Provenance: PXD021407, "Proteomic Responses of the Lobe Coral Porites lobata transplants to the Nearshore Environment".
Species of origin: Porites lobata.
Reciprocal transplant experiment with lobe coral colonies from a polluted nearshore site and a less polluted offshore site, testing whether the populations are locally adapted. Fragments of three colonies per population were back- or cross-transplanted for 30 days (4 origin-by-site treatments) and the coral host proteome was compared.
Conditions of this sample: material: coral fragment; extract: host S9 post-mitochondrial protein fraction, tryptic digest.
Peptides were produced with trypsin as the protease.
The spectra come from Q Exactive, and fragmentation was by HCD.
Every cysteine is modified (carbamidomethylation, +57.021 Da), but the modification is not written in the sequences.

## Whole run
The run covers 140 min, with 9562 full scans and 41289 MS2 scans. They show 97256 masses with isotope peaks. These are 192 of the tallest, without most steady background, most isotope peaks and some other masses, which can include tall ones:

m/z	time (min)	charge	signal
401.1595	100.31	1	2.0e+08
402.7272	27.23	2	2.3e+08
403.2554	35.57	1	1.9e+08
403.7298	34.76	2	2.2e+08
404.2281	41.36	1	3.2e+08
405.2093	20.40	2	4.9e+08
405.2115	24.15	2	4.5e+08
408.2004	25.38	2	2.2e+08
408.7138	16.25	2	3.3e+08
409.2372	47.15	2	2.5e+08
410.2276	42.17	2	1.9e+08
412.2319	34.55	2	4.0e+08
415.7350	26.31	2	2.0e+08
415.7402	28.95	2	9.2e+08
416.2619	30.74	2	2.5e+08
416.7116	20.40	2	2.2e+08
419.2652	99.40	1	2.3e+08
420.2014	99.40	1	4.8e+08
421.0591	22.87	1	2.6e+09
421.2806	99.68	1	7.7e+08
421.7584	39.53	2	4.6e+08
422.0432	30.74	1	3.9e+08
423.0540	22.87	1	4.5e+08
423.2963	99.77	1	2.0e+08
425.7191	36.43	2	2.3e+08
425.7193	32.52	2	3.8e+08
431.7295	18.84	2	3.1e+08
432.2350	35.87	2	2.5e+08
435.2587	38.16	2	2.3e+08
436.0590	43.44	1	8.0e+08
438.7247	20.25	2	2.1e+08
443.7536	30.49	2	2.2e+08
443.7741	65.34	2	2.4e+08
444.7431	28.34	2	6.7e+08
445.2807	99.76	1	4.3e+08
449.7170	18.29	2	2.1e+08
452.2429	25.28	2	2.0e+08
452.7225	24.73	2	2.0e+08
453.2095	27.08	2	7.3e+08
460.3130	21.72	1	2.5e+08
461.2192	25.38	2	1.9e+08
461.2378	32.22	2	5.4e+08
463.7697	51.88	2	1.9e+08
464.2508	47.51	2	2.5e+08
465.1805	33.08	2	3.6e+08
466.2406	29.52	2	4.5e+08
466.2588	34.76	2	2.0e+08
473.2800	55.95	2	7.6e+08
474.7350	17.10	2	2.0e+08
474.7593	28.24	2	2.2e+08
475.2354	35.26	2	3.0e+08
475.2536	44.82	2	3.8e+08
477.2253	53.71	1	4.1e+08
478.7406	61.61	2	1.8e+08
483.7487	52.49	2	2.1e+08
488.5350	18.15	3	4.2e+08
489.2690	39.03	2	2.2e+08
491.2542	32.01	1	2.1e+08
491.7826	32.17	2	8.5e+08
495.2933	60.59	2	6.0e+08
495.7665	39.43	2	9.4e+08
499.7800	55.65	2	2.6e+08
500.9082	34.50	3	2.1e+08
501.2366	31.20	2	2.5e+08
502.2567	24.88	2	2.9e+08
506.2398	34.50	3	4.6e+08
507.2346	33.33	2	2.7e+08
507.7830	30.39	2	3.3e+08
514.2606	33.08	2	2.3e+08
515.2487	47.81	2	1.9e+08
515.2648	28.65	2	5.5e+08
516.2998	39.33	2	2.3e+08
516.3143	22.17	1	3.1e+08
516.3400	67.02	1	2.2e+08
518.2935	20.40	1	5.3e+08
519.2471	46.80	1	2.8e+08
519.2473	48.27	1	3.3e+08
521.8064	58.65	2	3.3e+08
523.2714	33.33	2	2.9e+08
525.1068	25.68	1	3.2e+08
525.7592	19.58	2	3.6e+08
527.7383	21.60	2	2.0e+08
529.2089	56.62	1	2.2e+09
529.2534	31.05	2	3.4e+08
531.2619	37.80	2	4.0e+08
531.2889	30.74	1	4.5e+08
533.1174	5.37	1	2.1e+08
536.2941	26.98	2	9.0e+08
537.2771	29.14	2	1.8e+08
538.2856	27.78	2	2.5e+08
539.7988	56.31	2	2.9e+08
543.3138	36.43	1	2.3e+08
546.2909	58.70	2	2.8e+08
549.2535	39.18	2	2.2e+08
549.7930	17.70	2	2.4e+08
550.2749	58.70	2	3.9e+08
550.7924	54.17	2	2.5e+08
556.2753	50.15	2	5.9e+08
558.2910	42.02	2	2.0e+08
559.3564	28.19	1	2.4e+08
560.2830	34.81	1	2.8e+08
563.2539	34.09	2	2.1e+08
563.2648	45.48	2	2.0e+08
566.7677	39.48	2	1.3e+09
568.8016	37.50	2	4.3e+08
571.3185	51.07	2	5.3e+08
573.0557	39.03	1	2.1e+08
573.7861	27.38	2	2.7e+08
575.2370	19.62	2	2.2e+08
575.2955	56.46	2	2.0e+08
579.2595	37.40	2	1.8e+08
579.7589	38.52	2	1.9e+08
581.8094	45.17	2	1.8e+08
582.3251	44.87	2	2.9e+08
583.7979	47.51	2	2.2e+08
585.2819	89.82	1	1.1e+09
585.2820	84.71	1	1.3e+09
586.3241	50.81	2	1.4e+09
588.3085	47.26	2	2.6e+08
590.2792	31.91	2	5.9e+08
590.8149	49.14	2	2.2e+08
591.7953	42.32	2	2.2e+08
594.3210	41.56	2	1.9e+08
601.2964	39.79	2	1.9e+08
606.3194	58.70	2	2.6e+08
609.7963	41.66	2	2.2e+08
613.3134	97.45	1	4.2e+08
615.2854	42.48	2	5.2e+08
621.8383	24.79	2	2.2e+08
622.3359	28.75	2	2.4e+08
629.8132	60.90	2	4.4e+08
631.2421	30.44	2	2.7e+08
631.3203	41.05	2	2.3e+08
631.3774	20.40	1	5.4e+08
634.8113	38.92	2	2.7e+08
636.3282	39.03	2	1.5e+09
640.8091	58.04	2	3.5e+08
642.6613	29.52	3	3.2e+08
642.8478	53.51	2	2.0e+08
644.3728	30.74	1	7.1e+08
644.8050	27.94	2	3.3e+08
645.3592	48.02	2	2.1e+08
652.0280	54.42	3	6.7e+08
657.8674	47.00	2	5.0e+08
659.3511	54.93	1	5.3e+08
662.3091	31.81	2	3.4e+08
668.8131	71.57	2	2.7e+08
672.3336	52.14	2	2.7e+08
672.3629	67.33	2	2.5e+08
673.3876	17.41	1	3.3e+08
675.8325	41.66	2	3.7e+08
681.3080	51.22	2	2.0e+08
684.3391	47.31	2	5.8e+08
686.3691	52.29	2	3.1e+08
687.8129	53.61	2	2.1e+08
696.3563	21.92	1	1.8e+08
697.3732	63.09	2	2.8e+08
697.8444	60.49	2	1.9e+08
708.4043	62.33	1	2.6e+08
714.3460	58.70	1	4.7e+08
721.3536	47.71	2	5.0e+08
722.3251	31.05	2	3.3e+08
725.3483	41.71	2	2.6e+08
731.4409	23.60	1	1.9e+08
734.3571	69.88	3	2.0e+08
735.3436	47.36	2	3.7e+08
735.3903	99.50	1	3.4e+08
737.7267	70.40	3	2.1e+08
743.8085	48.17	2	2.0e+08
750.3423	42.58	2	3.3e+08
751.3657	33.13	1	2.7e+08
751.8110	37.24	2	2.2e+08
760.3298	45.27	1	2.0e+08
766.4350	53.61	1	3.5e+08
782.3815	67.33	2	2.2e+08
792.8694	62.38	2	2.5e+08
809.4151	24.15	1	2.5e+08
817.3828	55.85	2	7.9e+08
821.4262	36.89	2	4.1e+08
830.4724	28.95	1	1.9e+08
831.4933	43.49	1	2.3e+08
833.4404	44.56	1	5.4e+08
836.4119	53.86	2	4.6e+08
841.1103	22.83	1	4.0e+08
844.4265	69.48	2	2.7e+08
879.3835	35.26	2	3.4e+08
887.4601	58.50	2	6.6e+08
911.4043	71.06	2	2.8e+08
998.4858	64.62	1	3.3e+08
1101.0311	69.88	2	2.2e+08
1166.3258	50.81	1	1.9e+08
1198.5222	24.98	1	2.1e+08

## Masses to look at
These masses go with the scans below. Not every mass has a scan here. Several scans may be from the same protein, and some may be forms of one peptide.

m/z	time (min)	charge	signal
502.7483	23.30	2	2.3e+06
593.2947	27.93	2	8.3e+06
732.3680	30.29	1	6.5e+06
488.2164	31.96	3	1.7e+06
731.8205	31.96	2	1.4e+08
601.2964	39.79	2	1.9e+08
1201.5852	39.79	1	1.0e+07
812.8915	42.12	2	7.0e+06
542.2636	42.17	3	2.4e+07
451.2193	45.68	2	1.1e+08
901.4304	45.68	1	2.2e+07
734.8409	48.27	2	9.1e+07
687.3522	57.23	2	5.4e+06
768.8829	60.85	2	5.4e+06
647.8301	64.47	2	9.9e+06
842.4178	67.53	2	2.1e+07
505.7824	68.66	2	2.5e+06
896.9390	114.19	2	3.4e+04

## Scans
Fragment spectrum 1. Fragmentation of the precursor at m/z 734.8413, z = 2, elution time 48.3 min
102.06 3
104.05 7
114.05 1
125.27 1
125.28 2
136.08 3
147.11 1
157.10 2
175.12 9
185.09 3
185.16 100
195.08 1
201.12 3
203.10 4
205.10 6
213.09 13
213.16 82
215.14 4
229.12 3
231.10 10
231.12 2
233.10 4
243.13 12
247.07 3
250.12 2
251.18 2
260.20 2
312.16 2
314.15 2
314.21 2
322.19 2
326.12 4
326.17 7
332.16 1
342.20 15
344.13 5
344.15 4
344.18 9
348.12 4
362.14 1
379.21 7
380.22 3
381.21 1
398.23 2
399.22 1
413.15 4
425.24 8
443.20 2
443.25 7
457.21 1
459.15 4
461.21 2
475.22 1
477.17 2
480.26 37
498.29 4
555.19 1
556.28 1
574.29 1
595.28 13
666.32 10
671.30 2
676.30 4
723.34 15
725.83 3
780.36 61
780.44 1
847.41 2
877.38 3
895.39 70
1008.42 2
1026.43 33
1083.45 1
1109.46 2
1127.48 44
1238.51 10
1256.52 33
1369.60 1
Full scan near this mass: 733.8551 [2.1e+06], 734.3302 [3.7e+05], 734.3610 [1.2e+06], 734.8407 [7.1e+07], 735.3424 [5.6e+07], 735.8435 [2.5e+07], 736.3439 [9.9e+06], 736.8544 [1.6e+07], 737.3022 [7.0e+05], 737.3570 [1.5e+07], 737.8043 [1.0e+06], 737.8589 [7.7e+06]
Peaks accounted for: y1 +R = 175.12; y2 +F = 322.19; y3 +G = 379.21; y4 +T = 480.26; y5 +D = 595.28; y6 +A = 666.32; y7 +G = 723.34; y8 +G = 780.36; y9 +D = 895.39; y10 +M = 1026.43; y11 +T = 1127.48; y12 +E = 1256.52; y13 +L = 1369.60; b2 +VL = 213.16; b3 +E = 342.20; b4 +T = 443.25; b5 +M = 574.29; y9-H2O = 877.38; y10-H2O = 1008.42; y11-H2O = 1109.46; y12-H2O = 1238.51; y13-H2O^2 = 676.30; b4-H2O = 425.24; b5-H2O = 556.28; b6-H2O = 671.30; a2 = 185.16; a3 = 314.21; prec-H2O^2 = 725.83; internal-ET-CO = 203.10; internal-TM-CO = 205.10; internal-ET-H2O = 213.09; internal-LE-CO = 215.14; internal-ET = 231.10; internal-TM = 233.10; internal-LE = 243.13; internal-MD = 247.07; internal-LET-H2O = 326.17; internal-ETM-H2O = 344.13; internal-LET = 344.18; internal-TMD = 348.12; internal-ETM = 362.14; internal-LETM = 475.22; internal-ETMD = 477.17; immonium E = 102.06; immonium M = 104.05
Best hit: VLETMDGGADTGFR
Estimated confidence: high

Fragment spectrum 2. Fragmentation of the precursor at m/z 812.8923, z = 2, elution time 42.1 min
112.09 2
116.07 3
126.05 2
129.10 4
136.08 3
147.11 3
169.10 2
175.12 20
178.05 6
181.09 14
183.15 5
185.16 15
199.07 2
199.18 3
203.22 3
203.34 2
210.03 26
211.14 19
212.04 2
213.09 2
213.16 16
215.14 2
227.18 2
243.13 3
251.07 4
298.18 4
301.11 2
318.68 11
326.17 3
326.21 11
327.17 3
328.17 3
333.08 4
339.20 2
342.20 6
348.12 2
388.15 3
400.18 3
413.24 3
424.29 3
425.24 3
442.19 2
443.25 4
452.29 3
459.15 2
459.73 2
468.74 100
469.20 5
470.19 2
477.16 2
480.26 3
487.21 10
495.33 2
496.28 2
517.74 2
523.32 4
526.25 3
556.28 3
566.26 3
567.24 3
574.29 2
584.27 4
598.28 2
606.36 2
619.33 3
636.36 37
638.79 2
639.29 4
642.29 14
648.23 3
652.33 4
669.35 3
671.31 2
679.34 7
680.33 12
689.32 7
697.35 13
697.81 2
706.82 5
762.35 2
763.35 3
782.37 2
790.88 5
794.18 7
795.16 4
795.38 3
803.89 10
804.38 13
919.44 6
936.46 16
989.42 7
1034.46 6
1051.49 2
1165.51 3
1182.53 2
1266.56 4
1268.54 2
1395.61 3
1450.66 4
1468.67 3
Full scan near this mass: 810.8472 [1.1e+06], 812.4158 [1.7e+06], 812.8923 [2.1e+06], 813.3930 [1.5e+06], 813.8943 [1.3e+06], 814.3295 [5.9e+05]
Relative to scan 1, this peptide measures about 156.10 Da heavier. Shared peaks include that scan's b2, b3, b4, b5 and y1. Moved by the same mass: that scan's y4 to 636.36 (y5 here), y8 to 936.46 (y9 here), y9 to 1051.49 (y10 here), y10 to 1182.53 (y11 here).
Peaks accounted for: y1 +R = 175.12; y5 = 636.36; y9 = 936.46; y9^2 = 468.74; y10 +D = 1051.49; y10^2 = 526.25; y11 +M = 1182.53; y12^2 +T = 642.29; y13^2 +E = 706.82; y14^2 +L = 763.35; b2 +VL = 213.16; b3 +E = 342.20; b4 +T = 443.25; b5 +M = 574.29; b6 +D = 689.32; b10 = 989.42; b14 = 1450.66; y5-NH3 = 619.33; y9-NH3 = 919.44; y9-H2O^2 = 459.73; y10-NH3 = 1034.46; y10-NH3^2 = 517.74; y11-NH3 = 1165.51; y12-NH3 = 1266.56; y13-NH3 = 1395.61; y13-H2O^2 = 697.81; b4-H2O = 425.24; b5-H2O = 556.28; b6-H2O = 671.31; a2 = 185.16; prec-H2O^2 = 803.89; prec-NH3^2 = 804.38; internal-LE-CO = 215.14; internal-LE = 243.13; internal-DGGA = 301.11; internal-TMD = 348.12; internal-ETMD = 477.16; immonium R-NH3 = 112.09
Best hit: VLETMDGGADTGFRR
Estimated confidence: high

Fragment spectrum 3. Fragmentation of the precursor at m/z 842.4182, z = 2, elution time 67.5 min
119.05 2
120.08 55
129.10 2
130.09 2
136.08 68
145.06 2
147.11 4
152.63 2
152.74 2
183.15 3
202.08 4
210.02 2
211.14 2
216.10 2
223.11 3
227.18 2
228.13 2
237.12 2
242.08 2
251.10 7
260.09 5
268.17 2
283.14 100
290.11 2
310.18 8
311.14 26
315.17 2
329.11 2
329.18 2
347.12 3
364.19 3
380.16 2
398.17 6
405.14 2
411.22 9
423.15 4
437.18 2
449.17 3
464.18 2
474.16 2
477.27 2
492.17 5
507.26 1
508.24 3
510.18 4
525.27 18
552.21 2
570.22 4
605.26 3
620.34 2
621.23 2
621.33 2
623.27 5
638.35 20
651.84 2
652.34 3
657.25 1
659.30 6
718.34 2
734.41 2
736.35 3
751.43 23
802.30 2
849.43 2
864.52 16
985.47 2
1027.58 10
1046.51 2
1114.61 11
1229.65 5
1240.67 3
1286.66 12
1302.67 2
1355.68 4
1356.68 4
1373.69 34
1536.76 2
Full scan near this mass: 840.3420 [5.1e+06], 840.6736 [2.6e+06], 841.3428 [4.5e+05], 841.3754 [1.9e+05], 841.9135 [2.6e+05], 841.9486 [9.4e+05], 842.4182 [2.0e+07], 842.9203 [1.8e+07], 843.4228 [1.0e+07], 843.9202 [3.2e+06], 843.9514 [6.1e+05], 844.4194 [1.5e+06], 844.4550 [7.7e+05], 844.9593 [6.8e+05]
Peaks accounted for: y1 +K = 147.11; y2 +Y = 310.18; y3 +T = 411.22; y4 +N = 525.27; y5 +L = 638.35; y6 +I = 751.43; y7 +I = 864.52; y8 +Y = 1027.58; y9 +S = 1114.61; y10 +D = 1229.65; y11 +G = 1286.66; y12 +S = 1373.69; y13 +Y = 1536.76; b2 +FY = 311.14; b3 +S = 398.17; b5 +GD = 570.22; b6 +S = 657.25; y1-H2O = 129.10; y1-NH3 = 130.09; y4-H2O = 507.26; y4-NH3 = 508.24; y5-H2O = 620.34; y5-NH3 = 621.33; y6-NH3 = 734.41; y12-H2O = 1355.68; y12-NH3 = 1356.68; b3-H2O = 380.16; b4-H2O = 437.18; b5-H2O = 552.21; b7-H2O = 802.30; a2 = 283.14; internal-SG = 145.06; internal-NT = 216.10; internal-YS-CO = 223.11; internal-II = 227.18; internal-LN = 228.13; internal-SGD-H2O = 242.08; internal-YS = 251.10; internal-SGD = 260.09; internal-LNT = 329.18; internal-SGDS = 347.12; internal-SYI = 364.19; internal-YSGD = 423.15; internal-SYII = 477.27; immonium F = 120.08; immonium Y = 136.08
Best hit: FYSGDSYIILNTYK
Estimated confidence: high

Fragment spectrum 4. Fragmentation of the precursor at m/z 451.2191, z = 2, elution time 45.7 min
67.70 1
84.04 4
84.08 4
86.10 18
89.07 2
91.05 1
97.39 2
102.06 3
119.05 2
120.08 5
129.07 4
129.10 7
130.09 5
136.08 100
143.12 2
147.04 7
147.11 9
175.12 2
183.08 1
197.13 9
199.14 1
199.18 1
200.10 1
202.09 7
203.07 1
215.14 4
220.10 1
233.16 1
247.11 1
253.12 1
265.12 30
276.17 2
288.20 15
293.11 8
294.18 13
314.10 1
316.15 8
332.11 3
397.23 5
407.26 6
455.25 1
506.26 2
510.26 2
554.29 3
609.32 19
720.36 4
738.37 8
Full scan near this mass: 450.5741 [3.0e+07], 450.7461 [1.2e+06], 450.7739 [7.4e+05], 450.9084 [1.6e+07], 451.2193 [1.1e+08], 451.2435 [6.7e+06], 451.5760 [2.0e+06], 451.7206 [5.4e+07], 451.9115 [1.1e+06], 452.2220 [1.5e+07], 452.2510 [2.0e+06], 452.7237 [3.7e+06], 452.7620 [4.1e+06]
Peaks accounted for: y1 +K = 147.11; y2 +F = 294.18; y3 +L = 407.26; y5 +SD = 609.32; y6 +E = 738.37; b2 +YE = 293.11; y1-H2O = 129.10; y1-NH3 = 130.09; y2-H2O = 276.17; y6-H2O = 720.36; a2 = 265.12; internal-SD = 203.07; internal-ESD-H2O = 314.10; internal-SDL = 316.15; internal-ESD = 332.11; immonium E-H2O = 84.04; immonium K-NH3 = 84.08; immonium L/I = 86.10; immonium E = 102.06; immonium F = 120.08; immonium Y = 136.08
Best hit: YESDLFK
Estimated confidence: fairly high

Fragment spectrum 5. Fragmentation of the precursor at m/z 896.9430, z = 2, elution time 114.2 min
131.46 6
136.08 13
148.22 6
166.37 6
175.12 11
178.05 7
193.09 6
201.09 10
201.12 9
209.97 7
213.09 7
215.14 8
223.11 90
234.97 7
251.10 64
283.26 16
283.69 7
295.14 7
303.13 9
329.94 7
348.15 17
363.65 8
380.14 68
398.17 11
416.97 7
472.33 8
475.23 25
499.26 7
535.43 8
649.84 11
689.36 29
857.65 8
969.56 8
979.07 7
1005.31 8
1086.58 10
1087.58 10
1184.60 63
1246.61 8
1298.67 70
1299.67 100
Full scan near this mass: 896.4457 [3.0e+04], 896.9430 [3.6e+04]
Peaks accounted for: no assignments
Best hit: not identified

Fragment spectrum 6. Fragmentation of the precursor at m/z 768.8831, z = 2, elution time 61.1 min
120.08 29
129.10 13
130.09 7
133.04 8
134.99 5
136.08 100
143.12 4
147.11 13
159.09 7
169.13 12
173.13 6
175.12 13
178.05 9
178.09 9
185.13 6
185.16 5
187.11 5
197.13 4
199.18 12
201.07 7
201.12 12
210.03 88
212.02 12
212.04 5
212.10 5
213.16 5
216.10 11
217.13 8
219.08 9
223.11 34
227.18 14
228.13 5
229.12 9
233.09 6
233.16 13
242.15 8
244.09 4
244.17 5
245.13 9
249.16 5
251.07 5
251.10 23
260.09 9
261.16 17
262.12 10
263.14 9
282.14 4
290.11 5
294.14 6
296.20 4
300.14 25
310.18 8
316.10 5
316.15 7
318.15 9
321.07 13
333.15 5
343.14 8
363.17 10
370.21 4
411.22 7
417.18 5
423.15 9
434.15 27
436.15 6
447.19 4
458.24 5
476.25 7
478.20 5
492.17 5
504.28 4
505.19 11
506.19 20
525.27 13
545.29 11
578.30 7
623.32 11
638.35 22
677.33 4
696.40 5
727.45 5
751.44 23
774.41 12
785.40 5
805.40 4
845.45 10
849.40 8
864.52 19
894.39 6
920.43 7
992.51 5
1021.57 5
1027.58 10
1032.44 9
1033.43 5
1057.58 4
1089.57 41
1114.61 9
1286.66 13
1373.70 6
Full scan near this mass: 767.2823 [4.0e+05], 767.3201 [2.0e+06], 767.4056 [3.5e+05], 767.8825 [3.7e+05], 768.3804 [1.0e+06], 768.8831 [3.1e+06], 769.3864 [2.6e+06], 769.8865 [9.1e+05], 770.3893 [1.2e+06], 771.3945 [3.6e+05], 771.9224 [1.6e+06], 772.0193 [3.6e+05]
Compared with scan 3, this peptide measures about 147.07 Da lighter. The peaks in common include that scan's y4, y5, y6, y7, y8, y9, y11 and y12. Shifted by that mass: scan 3's b3 to 251.10 (b2 here), b5 to 423.15 (b4 here).
Peaks accounted for: y1 +K = 147.11; y2 +Y = 310.18; y3 +T = 411.22; y4 +N = 525.27; y5 +L = 638.35; y6 +I = 751.44; y7 +I = 864.52; y8 +Y = 1027.58; y9 +S = 1114.61; y11 +GD = 1286.66; y12 +S = 1373.70; b2 +YS = 251.10; b4 +GD = 423.15; y1-H2O = 129.10; y1-NH3 = 130.09; b2-H2O = 233.09; b3-H2O = 290.11; b5-H2O = 492.17; a2 = 223.11; internal-SGD = 260.09; immonium Y = 136.08
Best hit: YSGDSYIILNTYK
Estimated confidence: high

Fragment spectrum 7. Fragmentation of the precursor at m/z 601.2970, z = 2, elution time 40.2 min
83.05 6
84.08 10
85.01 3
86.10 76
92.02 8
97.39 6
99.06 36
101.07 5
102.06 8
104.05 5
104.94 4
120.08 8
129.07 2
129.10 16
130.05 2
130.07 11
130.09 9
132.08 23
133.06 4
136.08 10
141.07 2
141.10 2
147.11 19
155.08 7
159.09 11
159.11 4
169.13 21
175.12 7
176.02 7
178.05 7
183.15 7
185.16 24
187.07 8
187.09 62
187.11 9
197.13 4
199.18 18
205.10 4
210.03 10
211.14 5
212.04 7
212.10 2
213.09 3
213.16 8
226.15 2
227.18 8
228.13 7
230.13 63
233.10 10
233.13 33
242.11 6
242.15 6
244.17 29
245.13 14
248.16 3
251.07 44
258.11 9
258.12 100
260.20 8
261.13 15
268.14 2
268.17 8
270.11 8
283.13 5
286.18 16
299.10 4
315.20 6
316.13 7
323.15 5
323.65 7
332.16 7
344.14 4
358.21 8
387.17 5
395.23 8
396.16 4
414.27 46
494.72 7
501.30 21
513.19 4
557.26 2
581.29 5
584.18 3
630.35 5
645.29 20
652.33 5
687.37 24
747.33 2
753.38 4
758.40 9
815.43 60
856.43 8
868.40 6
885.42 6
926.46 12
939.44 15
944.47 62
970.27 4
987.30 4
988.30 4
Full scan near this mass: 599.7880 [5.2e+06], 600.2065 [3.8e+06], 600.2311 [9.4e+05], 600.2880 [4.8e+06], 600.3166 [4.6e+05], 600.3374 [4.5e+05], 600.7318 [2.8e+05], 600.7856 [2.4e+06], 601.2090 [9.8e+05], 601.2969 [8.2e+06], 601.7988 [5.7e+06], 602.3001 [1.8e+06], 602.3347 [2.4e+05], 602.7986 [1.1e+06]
Peaks accounted for: y1 +K = 147.11; y2 +L = 260.20; y4 +PG = 414.27; y5 +S = 501.30; y6 +E = 630.35; y7 +G = 687.37; y8 +A = 758.40; y9 +G = 815.43; y10 +E = 944.47; b2 +AW = 258.12; b3 +E = 387.17; y1-H2O = 129.10; y1-NH3 = 130.09; y10-H2O = 926.46; y11-NH3^2 = 557.26; a2 = 230.13; internal-GA-CO = 101.07; internal-GA = 129.07; internal-PG = 155.08; internal-EG = 187.07; internal-SPG = 242.11; internal-EGA = 258.11; internal-PGL = 268.17; internal-WE = 316.13; immonium K-NH3 = 84.08; immonium L/I = 86.10; immonium E = 102.06; immonium W = 159.09
Best hit: AWEGAGESPGLK
Estimated confidence: high

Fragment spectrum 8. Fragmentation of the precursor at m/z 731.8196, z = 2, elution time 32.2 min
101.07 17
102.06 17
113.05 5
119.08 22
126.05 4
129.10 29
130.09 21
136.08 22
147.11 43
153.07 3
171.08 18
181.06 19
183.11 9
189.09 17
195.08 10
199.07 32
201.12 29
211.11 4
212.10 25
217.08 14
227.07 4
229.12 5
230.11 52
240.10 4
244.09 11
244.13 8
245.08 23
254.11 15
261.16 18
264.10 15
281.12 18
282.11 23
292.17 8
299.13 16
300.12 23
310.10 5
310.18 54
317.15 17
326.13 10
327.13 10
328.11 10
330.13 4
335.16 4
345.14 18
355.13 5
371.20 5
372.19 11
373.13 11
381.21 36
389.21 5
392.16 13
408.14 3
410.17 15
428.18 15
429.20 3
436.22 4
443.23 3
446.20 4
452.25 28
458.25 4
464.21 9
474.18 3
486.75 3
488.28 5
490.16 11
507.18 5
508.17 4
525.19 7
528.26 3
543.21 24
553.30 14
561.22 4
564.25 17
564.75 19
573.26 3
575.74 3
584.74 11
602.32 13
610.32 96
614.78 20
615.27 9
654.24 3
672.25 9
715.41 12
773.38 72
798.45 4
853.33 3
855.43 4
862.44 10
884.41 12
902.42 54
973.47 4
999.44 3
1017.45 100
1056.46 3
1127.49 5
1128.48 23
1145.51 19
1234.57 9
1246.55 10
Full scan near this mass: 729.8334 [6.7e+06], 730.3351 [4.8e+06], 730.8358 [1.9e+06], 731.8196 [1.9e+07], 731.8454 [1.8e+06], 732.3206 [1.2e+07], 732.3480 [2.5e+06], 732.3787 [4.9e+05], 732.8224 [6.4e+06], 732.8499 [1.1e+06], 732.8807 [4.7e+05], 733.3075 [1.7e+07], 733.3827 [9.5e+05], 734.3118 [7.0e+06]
Peaks accounted for: y1 +K = 147.11; y2 +Y = 310.18; y3 +A = 381.21; y4 +A = 452.25; y5 +T = 553.30; y6 +G = 610.32; y7 +Y = 773.38; y8 +E = 902.42; y9 +D = 1017.45; y10 +Q = 1145.51; y10^2 = 573.26; y11 +T = 1246.55; b2 +ES = 217.08; b5 +TQD = 561.22; b7 +EY = 853.33; y1-H2O = 129.10; y1-NH3 = 130.09; y2-H2O = 292.17; y8-H2O = 884.41; y9-H2O = 999.44; y10-H2O = 1127.49; y10-NH3 = 1128.48; y10-H2O^2 = 564.25; y11-H2O^2 = 614.78; y11-NH3^2 = 615.27; b2-H2O = 199.07; b3-H2O = 300.12; b4-H2O = 428.18; b5-H2O = 543.21; b6-H2O = 672.25; a1 = 102.06; a2 = 189.09; internal-TQ-H2O = 212.10; internal-DE-H2O = 227.07; internal-TQ = 230.11; internal-QD = 244.09; internal-TAA = 244.13; internal-DE = 245.08; internal-STQ-H2O = 299.13; internal-STQ = 317.15; internal-TQD-H2O = 327.13; internal-TQD = 345.14; internal-QDE-H2O = 355.13; internal-QDE = 373.13; internal-DEY = 408.14; internal-TQDE = 474.18; immonium Q = 101.07; immonium Y = 136.08; y10-H2O^2+i = 564.75
Best hit: ESTQDEYGTAAYK
Estimated confidence: high
Probable second peptide in the scan: EVDEQM[Oxidation]LNVQNK (2+, m/z 731.85): b2 = 229.12; y2 = 261.16; y3 = 389.21; y4 = 488.28; y5 = 602.32; y6 = 715.41; y7 = 862.44; y10 = 1234.57

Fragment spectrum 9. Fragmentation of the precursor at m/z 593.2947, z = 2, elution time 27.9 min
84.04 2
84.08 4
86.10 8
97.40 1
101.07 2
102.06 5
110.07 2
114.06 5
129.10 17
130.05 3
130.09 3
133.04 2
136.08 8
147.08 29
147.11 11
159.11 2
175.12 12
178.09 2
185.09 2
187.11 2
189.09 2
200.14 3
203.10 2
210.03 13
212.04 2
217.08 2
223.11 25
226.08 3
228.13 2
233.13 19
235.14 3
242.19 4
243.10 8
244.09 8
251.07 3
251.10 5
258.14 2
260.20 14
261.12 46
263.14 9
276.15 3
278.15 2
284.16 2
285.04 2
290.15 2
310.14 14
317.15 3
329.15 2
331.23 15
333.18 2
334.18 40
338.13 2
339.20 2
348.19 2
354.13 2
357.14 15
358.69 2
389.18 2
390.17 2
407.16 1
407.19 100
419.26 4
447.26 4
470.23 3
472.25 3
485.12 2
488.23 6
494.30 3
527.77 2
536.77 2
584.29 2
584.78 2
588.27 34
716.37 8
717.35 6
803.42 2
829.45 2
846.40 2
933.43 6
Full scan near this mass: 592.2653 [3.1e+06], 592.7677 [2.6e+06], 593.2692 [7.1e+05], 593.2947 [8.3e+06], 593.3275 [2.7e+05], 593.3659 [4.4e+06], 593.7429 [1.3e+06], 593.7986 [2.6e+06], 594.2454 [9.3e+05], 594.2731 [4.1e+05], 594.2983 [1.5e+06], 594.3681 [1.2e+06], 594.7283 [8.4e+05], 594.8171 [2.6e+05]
Peaks accounted for: y1 +R = 175.12; y2 +D = 290.15; y5 +PSN = 588.27; y6 +K = 716.37; y6^2 = 358.69; y7 +L = 829.45; y8^2 +N = 472.25; y9^2 +E = 536.77; b1 +[Acetyl]-A = 114.06; b2 +E = 243.10; b3 +N = 357.14; b4 +L = 470.23; b6^2 +KP = 348.19; y9-H2O^2 = 527.77; a3 = 329.15; prec-H2O^2 = 584.29; prec-NH3^2 = 584.78; immonium E-H2O = 84.04; immonium K-NH3 = 84.08; immonium L/I = 86.10; immonium E = 102.06
Best hit: [Acetyl]-AENLKPSNDR
Estimated confidence: high
Probable second peptide in the scan: SYSEGEQIDR (2+, m/z 592.27): b2 = 251.10; b3 = 338.13; y6 = 717.35; y7 = 846.40; y8 = 933.43

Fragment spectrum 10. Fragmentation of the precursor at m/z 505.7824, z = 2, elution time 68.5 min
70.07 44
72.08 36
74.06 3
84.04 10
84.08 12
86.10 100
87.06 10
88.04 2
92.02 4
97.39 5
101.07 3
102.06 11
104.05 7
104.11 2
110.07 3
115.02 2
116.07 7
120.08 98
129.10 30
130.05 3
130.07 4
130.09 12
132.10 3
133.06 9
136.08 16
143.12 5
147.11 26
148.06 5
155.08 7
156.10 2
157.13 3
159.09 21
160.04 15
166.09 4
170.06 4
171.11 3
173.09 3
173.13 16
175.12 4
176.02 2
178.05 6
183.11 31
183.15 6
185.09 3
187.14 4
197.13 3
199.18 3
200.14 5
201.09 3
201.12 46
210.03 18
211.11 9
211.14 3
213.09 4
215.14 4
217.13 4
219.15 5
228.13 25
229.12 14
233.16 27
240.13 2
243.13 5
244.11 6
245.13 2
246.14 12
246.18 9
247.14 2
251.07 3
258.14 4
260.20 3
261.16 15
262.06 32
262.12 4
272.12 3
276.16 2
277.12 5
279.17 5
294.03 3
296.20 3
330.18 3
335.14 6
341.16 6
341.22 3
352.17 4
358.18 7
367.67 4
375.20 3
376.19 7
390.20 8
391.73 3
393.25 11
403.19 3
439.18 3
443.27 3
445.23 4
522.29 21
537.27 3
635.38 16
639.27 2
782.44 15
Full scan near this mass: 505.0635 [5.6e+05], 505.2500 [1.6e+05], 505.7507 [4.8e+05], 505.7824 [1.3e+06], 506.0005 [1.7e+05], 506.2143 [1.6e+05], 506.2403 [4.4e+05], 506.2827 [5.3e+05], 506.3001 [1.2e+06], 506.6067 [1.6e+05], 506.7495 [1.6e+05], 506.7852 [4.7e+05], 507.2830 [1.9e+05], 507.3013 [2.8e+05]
Peaks accounted for: y1 +K = 147.11; y2 +V = 246.18; y3 +F = 393.25; y4 +E = 522.29; y5 +L = 635.38; y6 +F = 782.44; y6^2 = 391.73; b2 +EV = 229.12; b3 +F = 376.19; y1-H2O = 129.10; y1-NH3 = 130.09; b2-H2O = 211.11; b3-H2O = 358.18; a1 = 102.06; a2 = 201.12; internal-LE-CO = 215.14; internal-VF-CO = 219.15; internal-FL-CO = 233.16; internal-LE = 243.13; internal-VF = 247.14; internal-FL = 261.16; internal-EF = 277.12; internal-FLE = 390.20; internal-FLEF = 537.27; immonium V = 72.08; immonium E-H2O = 84.04; immonium K-NH3 = 84.08; immonium L/I = 86.10; immonium F = 120.08
Best hit: EVFLEFVK
Estimated confidence: high

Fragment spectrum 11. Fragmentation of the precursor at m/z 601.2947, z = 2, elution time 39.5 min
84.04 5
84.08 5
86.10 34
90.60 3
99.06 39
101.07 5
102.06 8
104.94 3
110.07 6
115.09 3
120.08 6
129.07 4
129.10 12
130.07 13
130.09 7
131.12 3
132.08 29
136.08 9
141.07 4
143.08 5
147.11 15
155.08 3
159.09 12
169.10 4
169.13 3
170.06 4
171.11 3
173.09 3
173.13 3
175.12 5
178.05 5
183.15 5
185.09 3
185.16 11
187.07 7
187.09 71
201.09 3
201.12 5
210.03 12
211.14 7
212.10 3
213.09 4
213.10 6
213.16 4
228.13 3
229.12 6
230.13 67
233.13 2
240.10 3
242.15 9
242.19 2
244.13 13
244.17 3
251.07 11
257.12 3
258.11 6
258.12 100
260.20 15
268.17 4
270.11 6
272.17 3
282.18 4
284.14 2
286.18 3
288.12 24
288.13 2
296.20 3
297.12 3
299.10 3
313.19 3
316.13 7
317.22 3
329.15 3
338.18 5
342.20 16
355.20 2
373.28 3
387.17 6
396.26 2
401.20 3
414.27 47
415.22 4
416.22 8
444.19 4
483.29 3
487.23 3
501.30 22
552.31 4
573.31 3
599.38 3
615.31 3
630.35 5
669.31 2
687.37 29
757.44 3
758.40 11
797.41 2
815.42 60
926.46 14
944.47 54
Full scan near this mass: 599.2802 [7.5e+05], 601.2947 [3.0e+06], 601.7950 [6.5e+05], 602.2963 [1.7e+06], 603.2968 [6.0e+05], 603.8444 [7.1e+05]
Same precursor as scan 7. Recurring here: scan 7's y2, y4, y5, y6, y7, y8, y9 and y10.
Peaks accounted for: y1 +K = 147.11; y2 +L = 260.20; y3 +G = 317.22; y4 +P = 414.27; y5 +S = 501.30; y6 +E = 630.35; y7 +G = 687.37; y8 +A = 758.40; y9 +G = 815.42; y10 +E = 944.47; b2 +AW = 258.12; b3 +E = 387.17; b4 +G = 444.19; y1-H2O = 129.10; y1-NH3 = 130.09; y2-H2O = 242.19; y4-H2O = 396.26; y5-H2O = 483.29; y9-H2O = 797.41; y10-H2O = 926.46; a2 = 230.13; internal-GA-CO = 101.07; internal-GA = 129.07; internal-PG = 155.08; internal-GL = 171.11; internal-SP = 185.09; internal-EG = 187.07; internal-EGA-H2O = 240.10; internal-EGA = 258.11; internal-PGL = 268.17; internal-WE-CO = 288.13; internal-WE = 316.13; internal-SPGL = 355.20; immonium E-H2O = 84.04; immonium K-NH3 = 84.08; immonium L/I = 86.10; immonium E = 102.06; immonium W = 159.09
Best hit: AWEGAGESPGLK
Estimated confidence: high

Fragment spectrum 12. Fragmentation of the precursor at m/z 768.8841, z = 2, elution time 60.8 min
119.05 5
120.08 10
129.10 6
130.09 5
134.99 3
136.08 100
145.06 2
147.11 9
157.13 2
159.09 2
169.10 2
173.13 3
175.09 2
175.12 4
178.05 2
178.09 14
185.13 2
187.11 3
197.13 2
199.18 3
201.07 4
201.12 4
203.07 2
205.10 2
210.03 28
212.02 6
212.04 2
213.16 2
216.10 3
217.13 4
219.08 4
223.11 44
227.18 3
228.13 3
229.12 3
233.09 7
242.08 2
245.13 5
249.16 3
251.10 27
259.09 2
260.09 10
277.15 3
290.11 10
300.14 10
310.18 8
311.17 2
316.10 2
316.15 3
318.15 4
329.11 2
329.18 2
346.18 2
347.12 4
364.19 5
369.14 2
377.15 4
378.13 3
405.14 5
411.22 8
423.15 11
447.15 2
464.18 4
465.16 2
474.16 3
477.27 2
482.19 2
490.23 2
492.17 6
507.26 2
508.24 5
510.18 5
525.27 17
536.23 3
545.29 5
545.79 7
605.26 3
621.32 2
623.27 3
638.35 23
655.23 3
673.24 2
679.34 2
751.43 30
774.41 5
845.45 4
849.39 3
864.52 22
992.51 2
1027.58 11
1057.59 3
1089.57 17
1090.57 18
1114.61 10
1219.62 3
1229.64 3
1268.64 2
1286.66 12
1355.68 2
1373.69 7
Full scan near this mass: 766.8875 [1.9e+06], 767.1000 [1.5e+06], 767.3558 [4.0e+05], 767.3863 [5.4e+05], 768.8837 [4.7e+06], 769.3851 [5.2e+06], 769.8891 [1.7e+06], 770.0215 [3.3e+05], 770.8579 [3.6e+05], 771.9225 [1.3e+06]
The same precursor as scan 6 and at about the same time. Shared peaks include that scan's y4, y5, y6, y7, y8, y9, y11 and y12.
Peaks accounted for: y1 +K = 147.11; y2 +Y = 310.18; y3 +T = 411.22; y4 +N = 525.27; y5 +L = 638.35; y6 +I = 751.43; y7 +I = 864.52; y8 +Y = 1027.58; y9 +S = 1114.61; y10 +D = 1229.64; y11 +G = 1286.66; y12 +S = 1373.69; b2 +YS = 251.10; b4 +GD = 423.15; b5 +S = 510.18; b6 +Y = 673.24; y1-H2O = 129.10; y1-NH3 = 130.09; y4-H2O = 507.26; y4-NH3 = 508.24; y5-NH3 = 621.32; y11-H2O = 1268.64; y12-H2O = 1355.68; b2-H2O = 233.09; b3-H2O = 290.11; b4-H2O = 405.14; b5-H2O = 492.17; b6-H2O = 655.23; a2 = 223.11; a5 = 482.19; internal-SG = 145.06; internal-II-CO = 199.18; internal-DS = 203.07; internal-NT = 216.10; internal-II = 227.18; internal-LN = 228.13; internal-SGD-H2O = 242.08; internal-YI-CO = 249.16; internal-SGD = 260.09; internal-YI = 277.15; internal-LNT-H2O = 311.17; internal-LNT = 329.18; internal-SYI-H2O = 346.18; internal-SGDS = 347.12; internal-SYI = 364.19; internal-SYII = 477.27; immonium Y = 136.08
Best hit: YSGDSYIILNTYK
Estimated confidence: high

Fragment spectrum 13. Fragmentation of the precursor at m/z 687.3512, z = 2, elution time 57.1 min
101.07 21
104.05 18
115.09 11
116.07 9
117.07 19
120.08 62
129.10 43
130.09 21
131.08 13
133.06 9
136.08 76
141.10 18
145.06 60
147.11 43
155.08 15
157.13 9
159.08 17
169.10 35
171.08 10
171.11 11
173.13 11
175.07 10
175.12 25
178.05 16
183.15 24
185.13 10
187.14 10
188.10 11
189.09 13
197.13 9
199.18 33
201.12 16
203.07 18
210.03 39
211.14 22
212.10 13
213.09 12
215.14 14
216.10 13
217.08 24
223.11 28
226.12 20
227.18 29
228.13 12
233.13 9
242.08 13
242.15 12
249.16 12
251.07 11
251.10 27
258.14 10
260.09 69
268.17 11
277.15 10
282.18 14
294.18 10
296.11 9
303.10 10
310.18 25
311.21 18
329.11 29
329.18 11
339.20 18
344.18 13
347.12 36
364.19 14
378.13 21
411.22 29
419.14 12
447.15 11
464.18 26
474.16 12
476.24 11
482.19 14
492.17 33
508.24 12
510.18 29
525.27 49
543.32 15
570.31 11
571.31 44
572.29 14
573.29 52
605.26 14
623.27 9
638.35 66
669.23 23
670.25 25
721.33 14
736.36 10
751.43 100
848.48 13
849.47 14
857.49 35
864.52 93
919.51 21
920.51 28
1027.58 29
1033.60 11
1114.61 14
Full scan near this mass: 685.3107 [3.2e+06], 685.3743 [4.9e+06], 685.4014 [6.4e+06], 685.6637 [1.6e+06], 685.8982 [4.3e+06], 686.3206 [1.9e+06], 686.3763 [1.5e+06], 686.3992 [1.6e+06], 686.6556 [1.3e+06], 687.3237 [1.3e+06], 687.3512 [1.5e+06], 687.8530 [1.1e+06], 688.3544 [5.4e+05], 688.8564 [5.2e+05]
Relative to scan 6, the neutral mass is about 163.06 Da lighter. Shared peaks include that scan's y2, y3, y4, y5, y6, y7, y8 and y9. Shifted by that mass: that scan's b4 to 260.09 (b3 here).
Peaks accounted for: y1 +K = 147.11; y2 +Y = 310.18; y3 +T = 411.22; y4 +N = 525.27; y5 +L = 638.35; y6 +I = 751.43; y7 +I = 864.52; y8 +Y = 1027.58; y9 +S = 1114.61; b2 +SG = 145.06; b3 +D = 260.09; b4 +S = 347.12; b5 +Y = 510.18; b6 +I = 623.27; y1-H2O = 129.10; y1-NH3 = 130.09; y4-NH3 = 508.24; b3-H2O = 242.08; b4-H2O = 329.11; b5-H2O = 492.17; b6-H2O = 605.26; a2 = 117.07; a5 = 482.19; internal-LNT = 329.18; internal-SYI = 364.19; immonium Y = 136.08
Best hit: SGDSYIILNTYK
Estimated confidence: high

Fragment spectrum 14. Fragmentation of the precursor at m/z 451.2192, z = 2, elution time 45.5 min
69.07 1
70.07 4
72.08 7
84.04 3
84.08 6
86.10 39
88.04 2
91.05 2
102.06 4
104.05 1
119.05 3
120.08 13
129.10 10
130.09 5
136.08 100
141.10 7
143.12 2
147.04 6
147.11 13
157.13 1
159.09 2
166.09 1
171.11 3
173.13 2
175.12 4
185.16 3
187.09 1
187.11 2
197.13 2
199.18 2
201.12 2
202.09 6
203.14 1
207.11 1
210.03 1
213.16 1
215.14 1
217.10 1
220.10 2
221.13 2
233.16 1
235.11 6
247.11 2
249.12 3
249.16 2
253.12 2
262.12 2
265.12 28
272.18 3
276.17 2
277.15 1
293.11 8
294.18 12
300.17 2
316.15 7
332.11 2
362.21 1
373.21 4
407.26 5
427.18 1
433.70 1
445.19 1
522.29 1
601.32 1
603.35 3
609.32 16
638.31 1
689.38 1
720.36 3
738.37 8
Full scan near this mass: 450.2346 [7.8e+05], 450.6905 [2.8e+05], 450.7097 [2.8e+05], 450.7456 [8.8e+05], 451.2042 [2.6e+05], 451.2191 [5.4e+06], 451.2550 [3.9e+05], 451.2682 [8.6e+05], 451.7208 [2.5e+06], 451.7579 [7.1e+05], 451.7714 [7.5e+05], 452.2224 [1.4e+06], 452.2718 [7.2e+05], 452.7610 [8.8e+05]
Same precursor as scan 4 and at about the same time. The peaks in common include that scan's b2, y1, y2, y3, y5 and y6.
Peaks accounted for: y1 +K = 147.11; y2 +F = 294.18; y3 +L = 407.26; y4 +D = 522.29; y5 +S = 609.32; y6 +E = 738.37; b2 +YE = 293.11; y1-H2O = 129.10; y1-NH3 = 130.09; y2-H2O = 276.17; y2-NH3 = 277.15; y6-H2O = 720.36; a2 = 265.12; internal-SDL = 316.15; internal-ESD = 332.11; internal-ESDL = 445.19; immonium E-H2O = 84.04; immonium K-NH3 = 84.08; immonium L/I = 86.10; immonium D = 88.04; immonium E = 102.06; immonium F = 120.08; immonium Y = 136.08
Best hit: YESDLFK
Estimated confidence: high

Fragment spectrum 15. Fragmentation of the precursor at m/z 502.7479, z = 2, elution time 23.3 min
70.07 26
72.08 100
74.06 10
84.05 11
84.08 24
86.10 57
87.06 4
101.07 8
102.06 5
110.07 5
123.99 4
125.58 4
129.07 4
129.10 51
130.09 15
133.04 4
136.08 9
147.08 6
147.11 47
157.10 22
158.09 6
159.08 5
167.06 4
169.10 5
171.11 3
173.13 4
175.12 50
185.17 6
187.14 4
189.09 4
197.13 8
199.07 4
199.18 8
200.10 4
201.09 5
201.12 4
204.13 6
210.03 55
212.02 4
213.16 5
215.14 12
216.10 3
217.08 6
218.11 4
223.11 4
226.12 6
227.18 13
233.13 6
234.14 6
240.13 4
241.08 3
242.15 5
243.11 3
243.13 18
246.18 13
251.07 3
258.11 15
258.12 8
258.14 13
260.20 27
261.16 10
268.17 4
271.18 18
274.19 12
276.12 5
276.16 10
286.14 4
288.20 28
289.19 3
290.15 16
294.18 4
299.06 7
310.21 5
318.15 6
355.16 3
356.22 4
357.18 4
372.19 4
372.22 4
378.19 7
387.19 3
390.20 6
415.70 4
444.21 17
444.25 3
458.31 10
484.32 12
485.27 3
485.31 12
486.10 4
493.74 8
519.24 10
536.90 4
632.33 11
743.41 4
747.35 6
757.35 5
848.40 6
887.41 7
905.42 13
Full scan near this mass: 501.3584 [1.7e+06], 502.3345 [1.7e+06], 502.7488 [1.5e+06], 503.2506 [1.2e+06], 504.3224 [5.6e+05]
Peaks accounted for: y1 +K = 147.11; y2 +N = 261.16; y3 +E = 390.20; y4 +E = 519.24; y5 +I = 632.33; y6 +D = 747.35; y7 +T = 848.40; y8 +G = 905.42; b2 +VG = 157.10; b3 +T = 258.14; y1-NH3 = 130.09; y3-H2O = 372.19; y7-H2O^2 = 415.70; y8-H2O = 887.41; y8-H2O^2 = 444.21; b3-H2O = 240.13; b4-H2O = 355.16; a2 = 129.10; prec-H2O^2 = 493.74; internal-GTDI = 387.19; immonium V = 72.08; immonium T = 74.06; immonium E-H2O = 84.05; immonium K-NH3 = 84.08; immonium L/I = 86.10; immonium N = 87.06; immonium E = 102.06
Best hit: VGTDIEENK
Estimated confidence: high

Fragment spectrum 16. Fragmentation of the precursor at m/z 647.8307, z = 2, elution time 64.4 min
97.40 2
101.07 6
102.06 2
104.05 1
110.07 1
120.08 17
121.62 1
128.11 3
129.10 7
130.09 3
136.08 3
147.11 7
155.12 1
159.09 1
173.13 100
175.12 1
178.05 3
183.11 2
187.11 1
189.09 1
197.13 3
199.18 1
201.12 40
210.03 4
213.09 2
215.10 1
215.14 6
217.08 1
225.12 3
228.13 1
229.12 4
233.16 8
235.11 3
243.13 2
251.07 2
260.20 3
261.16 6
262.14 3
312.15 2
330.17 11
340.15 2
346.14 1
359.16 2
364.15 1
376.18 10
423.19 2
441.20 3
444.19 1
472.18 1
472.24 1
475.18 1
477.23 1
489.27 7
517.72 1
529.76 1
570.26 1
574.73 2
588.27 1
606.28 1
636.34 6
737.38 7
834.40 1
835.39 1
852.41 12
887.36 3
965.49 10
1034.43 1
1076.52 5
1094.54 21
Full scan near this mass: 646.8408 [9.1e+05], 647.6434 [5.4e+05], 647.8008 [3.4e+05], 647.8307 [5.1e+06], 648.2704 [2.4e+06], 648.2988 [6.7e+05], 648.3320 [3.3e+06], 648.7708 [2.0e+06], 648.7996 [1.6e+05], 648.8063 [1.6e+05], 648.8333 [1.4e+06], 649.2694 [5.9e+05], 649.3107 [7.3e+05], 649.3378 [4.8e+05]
Peaks accounted for: y1 +K = 147.11; y2 +D = 262.14; y3 +N = 376.18; y4 +L = 489.27; y5 +F = 636.34; y6 +T = 737.38; y7 +D = 852.41; y8 +L = 965.49; y9 +E = 1094.54; b2 +TV = 201.12; b3 +E = 330.17; y1-H2O = 129.10; y1-NH3 = 130.09; y3-NH3 = 359.16; y4-NH3 = 472.24; y7-H2O = 834.40; y7-NH3 = 835.39; y9-H2O = 1076.52; b2-H2O = 183.11; b3-H2O = 312.15; a2 = 173.13; internal-DT-CO = 189.09; internal-EL-CO = 215.14; internal-DT = 217.08; internal-EL-H2O = 225.12; internal-LN = 228.13; internal-VE = 229.12; internal-FL-CO = 233.16; internal-EL = 243.13; internal-FL = 261.16; internal-DTF-H2O = 346.14; internal-DTF = 364.15; internal-LDTF = 477.23; immonium E = 102.06; immonium F = 120.08
Best hit: TVELDTFLNDK
Estimated confidence: high

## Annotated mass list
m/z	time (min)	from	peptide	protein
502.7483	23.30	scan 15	VGTDIEENK	Farnesyl pyrophosphate synthase (A0ABN8QBR2)
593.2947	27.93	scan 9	[Acetyl]-AENLKPSNDR	Farnesyl pyrophosphate synthase (A0ABN8QBR2)
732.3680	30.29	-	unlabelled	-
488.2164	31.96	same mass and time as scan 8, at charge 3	ESTQDEYGTAAYK	Gelsolin-like domain-containing protein (A0ABN8S370)
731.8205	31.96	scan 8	ESTQDEYGTAAYK	Gelsolin-like domain-containing protein (A0ABN8S370)
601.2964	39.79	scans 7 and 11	AWEGAGESPGLK	Gelsolin-like domain-containing protein (A0ABN8S370)
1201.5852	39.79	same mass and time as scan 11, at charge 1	AWEGAGESPGLK	Gelsolin-like domain-containing protein (A0ABN8S370)
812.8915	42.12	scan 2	VLETMDGGADTGFRR	Gelsolin-like domain-containing protein (A0ABN8S370)
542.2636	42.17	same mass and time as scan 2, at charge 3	VLETMDGGADTGFRR	Gelsolin-like domain-containing protein (A0ABN8S370)
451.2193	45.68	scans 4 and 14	YESDLFK	Gelsolin-like domain-containing protein (A0ABN8S370)
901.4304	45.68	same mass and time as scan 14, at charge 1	YESDLFK	Gelsolin-like domain-containing protein (A0ABN8S370)
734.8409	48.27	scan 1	VLETMDGGADTGFR	Gelsolin-like domain-containing protein (A0ABN8S370)
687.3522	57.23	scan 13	SGDSYIILNTYK	Gelsolin-like domain-containing protein (A0ABN8S370)
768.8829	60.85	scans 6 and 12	YSGDSYIILNTYK	Gelsolin-like domain-containing protein (A0ABN8S370)
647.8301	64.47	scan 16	TVELDTFLNDK	Gelsolin-like domain-containing protein (A0ABN8S370)
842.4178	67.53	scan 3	FYSGDSYIILNTYK	Gelsolin-like domain-containing protein (A0ABN8S370)
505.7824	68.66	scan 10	EVFLEFVK	Farnesyl pyrophosphate synthase (A0ABN8QBR2)
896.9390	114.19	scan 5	unlabelled	-

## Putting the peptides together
- Scans 1, 2, 3, 4, 6, 7, 8, 11, 12, 13, 14 and 16: 9 peptides of Gelsolin-like domain-containing protein (PLOB_00030626, A0ABN8S370). These scans cover residues 38-49, 69-82, 100-123, 133-139 and 144-158 of its 221 residues.
- Scans 9, 10 and 15: 3 peptides of Farnesyl pyrophosphate synthase (PLOB_00004975, A0ABN8QBR2). These scans cover residues 2-11, 253-261 and 334-341 of its 348 residues.